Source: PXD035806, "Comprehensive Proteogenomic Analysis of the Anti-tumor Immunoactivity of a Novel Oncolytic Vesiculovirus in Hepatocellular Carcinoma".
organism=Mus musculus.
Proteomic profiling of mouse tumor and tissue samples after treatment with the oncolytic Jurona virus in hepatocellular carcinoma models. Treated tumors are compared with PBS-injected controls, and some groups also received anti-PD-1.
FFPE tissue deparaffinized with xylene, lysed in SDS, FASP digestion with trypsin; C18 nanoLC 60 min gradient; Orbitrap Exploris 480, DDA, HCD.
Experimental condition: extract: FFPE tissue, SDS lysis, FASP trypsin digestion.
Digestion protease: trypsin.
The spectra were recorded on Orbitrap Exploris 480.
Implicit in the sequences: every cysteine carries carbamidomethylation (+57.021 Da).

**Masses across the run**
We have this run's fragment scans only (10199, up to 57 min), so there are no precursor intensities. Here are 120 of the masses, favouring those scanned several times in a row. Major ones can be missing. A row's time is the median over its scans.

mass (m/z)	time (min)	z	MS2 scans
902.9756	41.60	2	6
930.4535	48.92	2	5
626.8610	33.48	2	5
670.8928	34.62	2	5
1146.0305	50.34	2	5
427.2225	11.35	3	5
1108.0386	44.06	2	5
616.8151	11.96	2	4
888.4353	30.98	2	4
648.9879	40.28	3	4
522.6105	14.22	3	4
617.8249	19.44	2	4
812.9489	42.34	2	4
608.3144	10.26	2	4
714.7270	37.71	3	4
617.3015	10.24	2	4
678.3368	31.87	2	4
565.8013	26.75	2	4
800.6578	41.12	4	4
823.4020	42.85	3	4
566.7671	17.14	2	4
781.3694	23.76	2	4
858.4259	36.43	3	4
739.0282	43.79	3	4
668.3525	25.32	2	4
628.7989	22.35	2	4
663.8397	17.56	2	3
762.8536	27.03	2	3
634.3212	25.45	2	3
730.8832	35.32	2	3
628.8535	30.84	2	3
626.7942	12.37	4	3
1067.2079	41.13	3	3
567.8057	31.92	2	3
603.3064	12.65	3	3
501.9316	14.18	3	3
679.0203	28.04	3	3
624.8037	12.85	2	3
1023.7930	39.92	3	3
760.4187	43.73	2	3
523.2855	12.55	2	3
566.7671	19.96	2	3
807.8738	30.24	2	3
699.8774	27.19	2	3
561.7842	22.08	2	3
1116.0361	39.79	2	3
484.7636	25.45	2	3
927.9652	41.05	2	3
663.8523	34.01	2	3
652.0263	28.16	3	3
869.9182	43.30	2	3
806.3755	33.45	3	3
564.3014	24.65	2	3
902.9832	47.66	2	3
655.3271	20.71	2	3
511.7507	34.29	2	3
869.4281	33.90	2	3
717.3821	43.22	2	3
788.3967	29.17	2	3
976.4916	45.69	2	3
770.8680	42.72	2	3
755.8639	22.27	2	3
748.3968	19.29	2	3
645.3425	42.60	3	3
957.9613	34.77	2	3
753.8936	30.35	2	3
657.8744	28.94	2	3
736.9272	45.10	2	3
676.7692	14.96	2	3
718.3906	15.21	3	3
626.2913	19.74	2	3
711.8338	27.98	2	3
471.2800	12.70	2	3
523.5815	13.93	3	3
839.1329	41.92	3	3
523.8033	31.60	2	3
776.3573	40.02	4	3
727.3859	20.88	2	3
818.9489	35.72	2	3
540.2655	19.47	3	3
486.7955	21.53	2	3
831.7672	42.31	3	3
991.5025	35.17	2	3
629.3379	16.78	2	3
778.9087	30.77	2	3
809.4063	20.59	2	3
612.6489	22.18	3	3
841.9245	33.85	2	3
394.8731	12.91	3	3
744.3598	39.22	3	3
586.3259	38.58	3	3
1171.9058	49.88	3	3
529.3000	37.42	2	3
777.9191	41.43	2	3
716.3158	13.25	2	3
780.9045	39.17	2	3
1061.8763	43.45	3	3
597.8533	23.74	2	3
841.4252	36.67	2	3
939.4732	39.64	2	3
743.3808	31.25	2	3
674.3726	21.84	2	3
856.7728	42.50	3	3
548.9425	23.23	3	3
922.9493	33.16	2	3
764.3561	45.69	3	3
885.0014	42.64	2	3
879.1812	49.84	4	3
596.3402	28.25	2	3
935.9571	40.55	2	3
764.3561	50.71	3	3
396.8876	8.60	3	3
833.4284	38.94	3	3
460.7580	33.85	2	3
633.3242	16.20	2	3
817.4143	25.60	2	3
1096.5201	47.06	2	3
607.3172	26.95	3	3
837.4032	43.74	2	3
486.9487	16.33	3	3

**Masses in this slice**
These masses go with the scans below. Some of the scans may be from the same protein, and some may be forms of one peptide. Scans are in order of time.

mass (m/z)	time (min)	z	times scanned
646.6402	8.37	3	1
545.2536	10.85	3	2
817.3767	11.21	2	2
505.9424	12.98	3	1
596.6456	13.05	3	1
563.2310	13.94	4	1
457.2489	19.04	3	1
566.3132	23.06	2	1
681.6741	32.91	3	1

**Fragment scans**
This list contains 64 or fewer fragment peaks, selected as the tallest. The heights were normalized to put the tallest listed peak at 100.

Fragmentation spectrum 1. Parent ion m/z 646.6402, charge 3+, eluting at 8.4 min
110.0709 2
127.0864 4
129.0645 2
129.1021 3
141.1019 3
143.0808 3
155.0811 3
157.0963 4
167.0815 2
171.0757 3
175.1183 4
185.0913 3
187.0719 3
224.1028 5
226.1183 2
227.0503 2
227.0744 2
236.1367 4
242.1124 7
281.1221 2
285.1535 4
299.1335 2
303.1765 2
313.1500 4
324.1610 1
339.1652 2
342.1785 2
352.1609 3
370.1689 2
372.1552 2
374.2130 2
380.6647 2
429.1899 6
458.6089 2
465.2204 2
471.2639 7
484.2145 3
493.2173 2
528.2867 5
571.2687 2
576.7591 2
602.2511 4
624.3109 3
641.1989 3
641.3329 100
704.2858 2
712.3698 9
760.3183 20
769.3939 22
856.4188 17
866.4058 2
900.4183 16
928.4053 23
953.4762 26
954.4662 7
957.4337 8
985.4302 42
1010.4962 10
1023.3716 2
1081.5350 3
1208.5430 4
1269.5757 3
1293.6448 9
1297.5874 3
Peptide call: KGETDDNITREDTSTQK
Estimated probability: 0.60
Source protein: Salivary protein 2 (Mucl1, Q62265), if the peptide is right
What each peak is: 129.1021 -> y1-H2O, 380.6647 -> b7^2, 760.3183 -> b7, 957.4337 -> b9-NH3

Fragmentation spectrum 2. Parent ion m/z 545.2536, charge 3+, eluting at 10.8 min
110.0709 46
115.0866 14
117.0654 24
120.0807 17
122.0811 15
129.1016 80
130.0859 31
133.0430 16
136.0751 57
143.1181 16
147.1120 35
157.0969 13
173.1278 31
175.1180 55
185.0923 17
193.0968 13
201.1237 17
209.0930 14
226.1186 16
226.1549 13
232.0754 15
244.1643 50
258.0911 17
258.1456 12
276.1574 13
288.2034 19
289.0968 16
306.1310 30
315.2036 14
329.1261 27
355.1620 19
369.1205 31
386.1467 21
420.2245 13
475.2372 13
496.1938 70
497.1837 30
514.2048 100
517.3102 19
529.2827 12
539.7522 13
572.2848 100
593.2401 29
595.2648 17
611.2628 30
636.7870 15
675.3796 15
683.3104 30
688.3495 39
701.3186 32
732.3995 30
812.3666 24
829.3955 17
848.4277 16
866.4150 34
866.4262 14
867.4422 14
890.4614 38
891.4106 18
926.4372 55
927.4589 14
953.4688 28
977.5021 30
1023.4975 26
Peptide call: QPCQPPPQEPCAPK
Estimated probability: 0.99
Source protein: Cornifin-A (Sprr1a, Q62266)
What each peak is: 129.1016 -> y1-H2O, 130.0859 -> y1-NH3, 133.0430 -> Imm-C(cam), 147.1120 -> y1, 209.0930 -> b2-NH3, 226.1186 -> b2, 226.1549 -> y2-H2O, 232.0754 -> int(CA), 244.1643 -> y2, 258.0911 -> int(PC), 289.0968 -> int(CQ), 315.2036 -> y3, 329.1261 -> int(PCA), 355.1620 -> int(PQE), 369.1205 -> b3-NH3, 386.1467 -> b3, 420.2245 -> int(QPPP), 475.2372 -> y4, 496.1938 -> b4-H2O, 497.1837 -> b4-NH3, 514.2048 -> b4, 572.2848 -> y5, 593.2401 -> b5-H2O, 611.2628 -> b5, 683.3104 -> y6-H2O, 701.3186 -> y6, 812.3666 -> y7-NH3, 829.3955 -> y7, 926.4372 -> y8, 1023.4975 -> y9
Probably co-isolated: LSGTGSAGATIR, 2+, precursor 545.80. Ions: 175.1180 -> y1, 201.1237 -> b2, 258.1456 -> b3, 288.2034 -> y2, 517.3102 -> y5, 675.3796 -> y7, 732.3995 -> y8, 890.4614 -> y10, 977.5021 -> y11

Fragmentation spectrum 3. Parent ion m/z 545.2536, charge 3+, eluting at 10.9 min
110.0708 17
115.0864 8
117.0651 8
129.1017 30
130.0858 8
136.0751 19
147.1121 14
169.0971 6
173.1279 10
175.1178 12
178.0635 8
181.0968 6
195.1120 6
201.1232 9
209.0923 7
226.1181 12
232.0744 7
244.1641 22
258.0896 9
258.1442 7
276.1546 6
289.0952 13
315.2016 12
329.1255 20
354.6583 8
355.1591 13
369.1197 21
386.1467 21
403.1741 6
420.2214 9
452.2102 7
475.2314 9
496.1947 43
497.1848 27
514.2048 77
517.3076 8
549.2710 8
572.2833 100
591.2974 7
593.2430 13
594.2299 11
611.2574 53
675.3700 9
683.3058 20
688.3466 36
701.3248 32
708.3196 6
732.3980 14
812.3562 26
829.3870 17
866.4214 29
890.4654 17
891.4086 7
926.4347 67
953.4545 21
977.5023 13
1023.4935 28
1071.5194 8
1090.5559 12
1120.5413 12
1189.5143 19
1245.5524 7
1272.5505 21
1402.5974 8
Same precursor as scan 2 and at about the same time. Shared peaks include scan 2's y2, y3, y4, y5, y6, y7, y8 and y9.
Peptide call: QPCQPPPQEPCAPK
Estimated probability: 0.99
Source protein: Cornifin-A (Sprr1a, Q62266)
What each peak is: 129.1017 -> y1-H2O, 130.0858 -> y1-NH3, 147.1121 -> y1, 169.0971 -> int(AP), 195.1120 -> int(PP), 209.0923 -> b2-NH3, 226.1181 -> b2, 232.0744 -> int(CA), 244.1641 -> y2, 258.0896 -> int(PC), 289.0952 -> int(CQ), 315.2016 -> y3, 329.1255 -> int(PCA), 355.1591 -> int(PQE), 369.1197 -> b3-NH3, 386.1467 -> b3, 420.2214 -> int(QPPP), 452.2102 -> int(PPQE), 475.2314 -> y4, 496.1947 -> b4-H2O, 514.2048 -> b4, 572.2833 -> y5, 593.2430 -> b5-H2O, 594.2299 -> b5-NH3, 611.2574 -> b5, 701.3248 -> y6, 812.3562 -> y7-NH3, 829.3870 -> y7, 926.4347 -> y8, 1023.4935 -> y9, 1120.5413 -> y10
Probably co-isolated: LSGTGSAGATIR, 2+, precursor 545.80. Ions: 175.1178 -> y1, 201.1232 -> b2, 258.1442 -> b3, 517.3076 -> y5, 732.3980 -> y8, 890.4654 -> y10, 977.5023 -> y11

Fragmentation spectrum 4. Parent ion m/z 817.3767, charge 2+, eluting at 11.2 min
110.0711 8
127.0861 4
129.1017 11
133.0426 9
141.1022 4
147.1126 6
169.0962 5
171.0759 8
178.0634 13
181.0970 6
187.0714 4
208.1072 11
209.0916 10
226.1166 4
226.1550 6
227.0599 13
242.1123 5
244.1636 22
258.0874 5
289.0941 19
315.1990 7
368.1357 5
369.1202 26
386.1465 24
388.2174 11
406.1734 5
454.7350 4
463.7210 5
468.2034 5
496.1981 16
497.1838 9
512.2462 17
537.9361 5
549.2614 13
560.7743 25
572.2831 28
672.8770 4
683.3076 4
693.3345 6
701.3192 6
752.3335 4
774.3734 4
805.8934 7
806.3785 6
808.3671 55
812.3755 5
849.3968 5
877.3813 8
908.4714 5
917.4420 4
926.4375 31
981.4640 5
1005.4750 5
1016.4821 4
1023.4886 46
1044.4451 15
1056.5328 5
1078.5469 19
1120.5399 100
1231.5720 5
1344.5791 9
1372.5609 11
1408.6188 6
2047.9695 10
The same neutral mass as scan 2, at another charge and at about the same time. Recurring here: scan 2's b3, y1, y2, y3, y5, y6, y8 and y9.
Peptide call: QPCQPPPQEPCAPK
Estimated probability: 0.99
Source protein: Cornifin-A (Sprr1a, Q62266)
What each peak is: 129.1017 -> y1-H2O, 133.0426 -> Imm-C(cam), 141.1022 -> int(AP-CO), 147.1126 -> y1, 169.0962 -> int(AP), 208.1072 -> b2-H2O, 209.0916 -> b2-NH3, 226.1166 -> b2, 226.1550 -> y2-H2O, 244.1636 -> y2, 258.0874 -> int(PC), 289.0941 -> int(CQ), 315.1990 -> y3, 368.1357 -> b3-H2O, 369.1202 -> b3-NH3, 386.1465 -> b3, 463.7210 -> y8^2, 496.1981 -> b4-H2O, 497.1838 -> b4-NH3, 512.2462 -> y9^2, 549.2614 -> int(PPPQE), 560.7743 -> y10^2, 572.2831 -> y5, 683.3076 -> y6-H2O, 701.3192 -> y6, 808.3671 -> prec-H2O^2, 926.4375 -> y8, 1005.4750 -> y9-H2O, 1023.4886 -> y9, 1044.4451 -> b9-H2O, 1120.5399 -> y10, 1231.5720 -> y11-NH3, 1372.5609 -> b12-H2O, 1408.6188 -> y12

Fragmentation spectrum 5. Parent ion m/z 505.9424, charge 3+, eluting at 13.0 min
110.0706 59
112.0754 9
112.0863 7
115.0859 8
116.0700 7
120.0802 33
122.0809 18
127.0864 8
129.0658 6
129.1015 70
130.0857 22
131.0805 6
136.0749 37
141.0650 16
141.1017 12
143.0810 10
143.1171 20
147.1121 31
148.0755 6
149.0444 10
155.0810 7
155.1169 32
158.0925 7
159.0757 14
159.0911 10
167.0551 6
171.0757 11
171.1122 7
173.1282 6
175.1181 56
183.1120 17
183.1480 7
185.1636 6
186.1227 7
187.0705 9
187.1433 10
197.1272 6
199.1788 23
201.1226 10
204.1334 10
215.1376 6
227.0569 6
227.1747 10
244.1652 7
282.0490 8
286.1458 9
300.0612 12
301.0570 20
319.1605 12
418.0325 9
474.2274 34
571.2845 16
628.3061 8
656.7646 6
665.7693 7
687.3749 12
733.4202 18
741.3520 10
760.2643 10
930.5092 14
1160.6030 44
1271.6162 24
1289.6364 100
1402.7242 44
Peptide call: LLETESRPSVAASR
Estimated probability: 0.90
Source protein: BRCA1-A complex subunit Abraxas 1 (Abraxas1, Q8BPZ8)
What each peak is: 112.0863 -> Imm-R-NH3, 158.0925 -> y1-NH3, 175.1181 -> y1, 199.1788 -> a2, 227.1747 -> b2, 474.2274 -> int(TESR), 687.3749 -> y7, 930.5092 -> y9, 1160.6030 -> y11, 1271.6162 -> y12-H2O, 1289.6364 -> y12, 1402.7242 -> y13

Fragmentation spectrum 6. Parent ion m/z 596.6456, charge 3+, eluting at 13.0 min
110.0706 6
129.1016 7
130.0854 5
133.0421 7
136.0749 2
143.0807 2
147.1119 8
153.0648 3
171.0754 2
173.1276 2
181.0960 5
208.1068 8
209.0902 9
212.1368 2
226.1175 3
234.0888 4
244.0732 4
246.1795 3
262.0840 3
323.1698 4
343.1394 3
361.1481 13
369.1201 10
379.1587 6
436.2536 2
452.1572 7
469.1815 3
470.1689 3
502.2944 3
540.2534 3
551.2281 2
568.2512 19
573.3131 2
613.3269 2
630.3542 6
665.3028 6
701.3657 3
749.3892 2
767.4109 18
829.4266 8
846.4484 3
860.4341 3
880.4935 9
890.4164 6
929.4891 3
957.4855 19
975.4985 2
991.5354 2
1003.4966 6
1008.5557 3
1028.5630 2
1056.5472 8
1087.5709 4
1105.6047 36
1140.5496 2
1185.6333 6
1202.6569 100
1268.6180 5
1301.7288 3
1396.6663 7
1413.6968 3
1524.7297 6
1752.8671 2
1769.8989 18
Peptide call: QPCTVPPQLHQQQVK
Estimated probability: 0.99
Source protein: Cornifin-A (Sprr1a, Q62266)
What each peak is: 110.0706 -> Imm-H, 129.1016 -> y1-H2O, 130.0854 -> y1-NH3, 133.0421 -> Imm-C(cam), 147.1119 -> y1, 208.1068 -> b2-H2O, 209.0902 -> b2-NH3, 226.1175 -> b2, 234.0888 -> int(CT-CO), 244.0732 -> int(CT-H2O), 246.1795 -> y2, 262.0840 -> int(CT), 323.1698 -> int(PPQ), 369.1201 -> b3-NH3, 436.2536 -> int(PPQL), 469.1815 -> b4-H2O, 470.1689 -> b4-NH3, 502.2944 -> y4, 568.2512 -> b5-H2O, 573.3131 -> int(PPQLH), 613.3269 -> y5-NH3, 630.3542 -> y5, 665.3028 -> b6-H2O, 701.3657 -> int(PPQLHQ), 767.4109 -> y6, 880.4935 -> y7, 890.4164 -> b8-H2O, 991.5354 -> y8-NH3, 1003.4966 -> b9-H2O, 1008.5557 -> y8, 1105.6047 -> y9, 1140.5496 -> b10-H2O, 1185.6333 -> y10-NH3, 1202.6569 -> y10, 1268.6180 -> b11-H2O, 1301.7288 -> y11, 1396.6663 -> b12-H2O, 1524.7297 -> b13-H2O

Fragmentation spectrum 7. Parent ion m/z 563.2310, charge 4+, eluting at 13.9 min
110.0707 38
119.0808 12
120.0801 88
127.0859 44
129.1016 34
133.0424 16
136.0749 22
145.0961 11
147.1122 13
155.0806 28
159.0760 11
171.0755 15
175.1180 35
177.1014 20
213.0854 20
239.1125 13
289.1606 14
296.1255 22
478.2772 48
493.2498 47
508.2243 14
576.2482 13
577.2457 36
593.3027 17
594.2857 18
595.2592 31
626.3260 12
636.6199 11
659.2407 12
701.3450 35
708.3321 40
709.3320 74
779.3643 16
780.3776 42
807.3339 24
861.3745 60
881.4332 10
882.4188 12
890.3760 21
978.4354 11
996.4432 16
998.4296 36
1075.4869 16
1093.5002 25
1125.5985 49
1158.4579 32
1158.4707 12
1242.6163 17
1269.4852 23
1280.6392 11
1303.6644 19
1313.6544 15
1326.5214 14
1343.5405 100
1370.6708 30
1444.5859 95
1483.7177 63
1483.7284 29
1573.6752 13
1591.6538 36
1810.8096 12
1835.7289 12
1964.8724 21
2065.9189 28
Peptide call: GPTCNEFTGQCHCHAGFGGR
Estimated probability: 0.99
Source protein: Laminin subunit beta-2 (Lamb2, Q61292)
What each peak is: 110.0707 -> Imm-H, 120.0801 -> Imm-F, 127.0859 -> a2, 133.0424 -> Imm-C(cam), 155.0806 -> b2, 159.0760 -> int(TG), 175.1180 -> y1, 289.1606 -> y3, 493.2498 -> y5, 659.2407 -> b6, 701.3450 -> y7, 861.3745 -> y8, 998.4296 -> y9, 1158.4707 -> y10, 1269.4852 -> y11-NH3, 1326.5214 -> y12-NH3, 1343.5405 -> y12, 1444.5859 -> y13, 1591.6538 -> y14

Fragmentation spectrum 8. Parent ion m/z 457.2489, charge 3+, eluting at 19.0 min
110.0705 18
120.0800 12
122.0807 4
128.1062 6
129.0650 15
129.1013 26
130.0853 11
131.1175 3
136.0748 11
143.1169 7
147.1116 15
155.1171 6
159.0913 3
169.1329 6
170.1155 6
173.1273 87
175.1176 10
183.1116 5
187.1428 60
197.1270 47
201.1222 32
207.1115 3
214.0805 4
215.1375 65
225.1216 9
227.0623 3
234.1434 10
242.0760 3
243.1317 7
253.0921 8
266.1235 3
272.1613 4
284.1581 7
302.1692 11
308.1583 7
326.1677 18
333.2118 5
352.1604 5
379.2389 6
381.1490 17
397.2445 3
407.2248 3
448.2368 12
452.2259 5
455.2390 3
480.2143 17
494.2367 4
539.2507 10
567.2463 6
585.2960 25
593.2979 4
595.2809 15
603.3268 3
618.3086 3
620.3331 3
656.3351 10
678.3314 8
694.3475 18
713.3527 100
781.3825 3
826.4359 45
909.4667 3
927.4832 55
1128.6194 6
Peptide call: EITVTLGAHDVSK
Estimated probability: 0.99
Source protein: Mast cell protease 4 (Mcpt4, P21812) (or a close relative)
What each peak is: 110.0705 -> Imm-H, 129.0650 -> int(GA), 129.1013 -> y1-H2O, 130.0853 -> y1-NH3, 147.1116 -> y1, 173.1273 -> int(TV-CO), 183.1116 -> int(TV-H2O), 201.1222 -> int(TV), 215.1375 -> a2, 225.1216 -> b2-H2O, 234.1434 -> y2, 243.1317 -> b2, 253.0921 -> int(HD), 266.1235 -> int(GAH), 284.1581 -> int(TVT-H2O), 302.1692 -> int(TVT), 326.1677 -> b3-H2O, 333.2118 -> y3, 352.1604 -> int(HDV), 381.1490 -> int(GAHD), 448.2368 -> y4, 455.2390 -> y9-H2O^2, 585.2960 -> y5, 656.3351 -> y6, 713.3527 -> y7, 826.4359 -> y8, 909.4667 -> y9-H2O, 927.4832 -> y9

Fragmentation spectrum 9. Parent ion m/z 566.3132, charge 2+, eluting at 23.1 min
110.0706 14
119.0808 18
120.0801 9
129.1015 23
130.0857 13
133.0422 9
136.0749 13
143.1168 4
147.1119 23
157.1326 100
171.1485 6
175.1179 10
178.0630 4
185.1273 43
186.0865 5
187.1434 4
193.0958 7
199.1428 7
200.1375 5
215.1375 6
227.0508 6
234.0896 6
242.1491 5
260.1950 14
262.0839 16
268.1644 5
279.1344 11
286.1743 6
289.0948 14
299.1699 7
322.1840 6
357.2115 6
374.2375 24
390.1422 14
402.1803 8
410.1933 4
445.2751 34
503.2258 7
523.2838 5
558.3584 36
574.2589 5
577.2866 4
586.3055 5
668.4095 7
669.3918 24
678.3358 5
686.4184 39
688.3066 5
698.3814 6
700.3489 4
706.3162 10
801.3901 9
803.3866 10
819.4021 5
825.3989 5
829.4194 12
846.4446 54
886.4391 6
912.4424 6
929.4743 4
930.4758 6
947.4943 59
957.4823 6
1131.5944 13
Peptide call: ALTCQLANLK
Estimated probability: 0.99
Source protein: Macrophage galactose N-acetyl-galactosamine specific lectin 2 (Mgl2, A9XX86)
What each peak is: 129.1015 -> y1-H2O, 130.0857 -> y1-NH3, 133.0422 -> Imm-C(cam), 147.1119 -> y1, 157.1326 -> a2, 185.1273 -> b2, 186.0865 -> int(AN), 187.1434 -> int(LT-CO), 215.1375 -> int(LT), 234.0896 -> int(TC-CO), 242.1491 -> int(QL), 260.1950 -> y2, 262.0839 -> int(TC), 268.1644 -> b3-H2O, 286.1743 -> b3, 289.0948 -> int(CQ), 299.1699 -> int(LAN), 357.2115 -> y3-NH3, 374.2375 -> y3, 390.1422 -> int(TCQ), 402.1803 -> int(CQL), 445.2751 -> y4, 503.2258 -> int(LTCQ), 558.3584 -> y5, 574.2589 -> b5, 669.3918 -> y6-NH3, 686.4184 -> y6, 829.4194 -> y7-NH3, 846.4446 -> y7, 929.4743 -> y8-H2O, 947.4943 -> y8

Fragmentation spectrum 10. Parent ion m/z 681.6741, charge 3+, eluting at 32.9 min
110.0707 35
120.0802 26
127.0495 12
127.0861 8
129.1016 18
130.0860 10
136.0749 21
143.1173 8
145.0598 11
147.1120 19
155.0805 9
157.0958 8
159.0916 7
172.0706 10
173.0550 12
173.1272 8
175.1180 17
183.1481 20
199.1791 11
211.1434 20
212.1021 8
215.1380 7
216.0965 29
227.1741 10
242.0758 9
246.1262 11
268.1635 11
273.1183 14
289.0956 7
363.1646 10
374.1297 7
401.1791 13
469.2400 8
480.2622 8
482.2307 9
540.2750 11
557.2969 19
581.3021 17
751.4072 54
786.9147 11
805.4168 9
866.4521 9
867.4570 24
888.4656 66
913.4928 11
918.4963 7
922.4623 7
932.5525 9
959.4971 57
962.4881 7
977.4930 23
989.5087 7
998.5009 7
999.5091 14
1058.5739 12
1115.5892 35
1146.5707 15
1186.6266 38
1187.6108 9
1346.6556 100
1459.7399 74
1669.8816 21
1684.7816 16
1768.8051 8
Peptide call: GDSGGPLLCAGVAHGIVSYGR
Estimated probability: 0.99
Source protein: Mast cell protease 4 (Mcpt4, P21812)
What each peak is: 110.0707 -> Imm-H, 127.0861 -> int(GP-CO), 129.1016 -> int(GV-CO), 136.0749 -> Imm-Y, 145.0598 -> a2, 155.0805 -> int(GP), 157.0958 -> int(GV), 173.0550 -> b2, 175.1180 -> y1, 183.1481 -> int(PL-CO), 199.1791 -> int(LL-CO), 211.1434 -> int(PL), 212.1021 -> int(GGP), 227.1741 -> int(LL), 242.0758 -> b3-H2O, 268.1635 -> int(GPL), 289.0956 -> int(CAG), 374.1297 -> b5, 482.2307 -> y4, 581.3021 -> y5, 751.4072 -> y7, 786.9147 -> y15^2, 888.4656 -> y8, 959.4971 -> y9, 1058.5739 -> y10, 1115.5892 -> y11, 1186.6266 -> y12, 1346.6556 -> y13, 1459.7399 -> y14, 1669.8816 -> y16

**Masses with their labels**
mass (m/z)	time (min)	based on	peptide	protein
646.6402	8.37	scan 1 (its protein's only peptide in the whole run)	KGETDDNITREDTSTQK (uncertain)	Mucl1, if the peptide is right (rests on one peptide)
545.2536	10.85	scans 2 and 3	QPCQPPPQEPCAPK	Sprr1a
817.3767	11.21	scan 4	QPCQPPPQEPCAPK	Sprr1a
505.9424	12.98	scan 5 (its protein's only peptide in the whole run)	LLETESRPSVAASR	Abraxas1 (rests on one peptide)
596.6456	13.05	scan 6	QPCTVPPQLHQQQVK	Sprr1a
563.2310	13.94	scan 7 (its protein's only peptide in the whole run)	GPTCNEFTGQCHCHAGFGGR	Lamb2 (rests on one peptide)
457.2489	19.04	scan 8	EITVTLGAHDVSK	Mcpt4 (or a close relative)
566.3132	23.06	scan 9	ALTCQLANLK	Mgl2
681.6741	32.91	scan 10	GDSGGPLLCAGVAHGIVSYGR	Mcpt4

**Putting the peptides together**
- Scans 2, 3, 4 and 6: 2 peptides of Cornifin-A (Sprr1a, Q62266). These scans cover residues 8-36 of its 144 residues.
- Scans 8 and 10: 2 peptides of Mast cell protease 4 (Mcpt4, P21812). These scans cover residues 70-82 and 200-220 of its 246 residues. 1 of the peptides could also come from a close relative.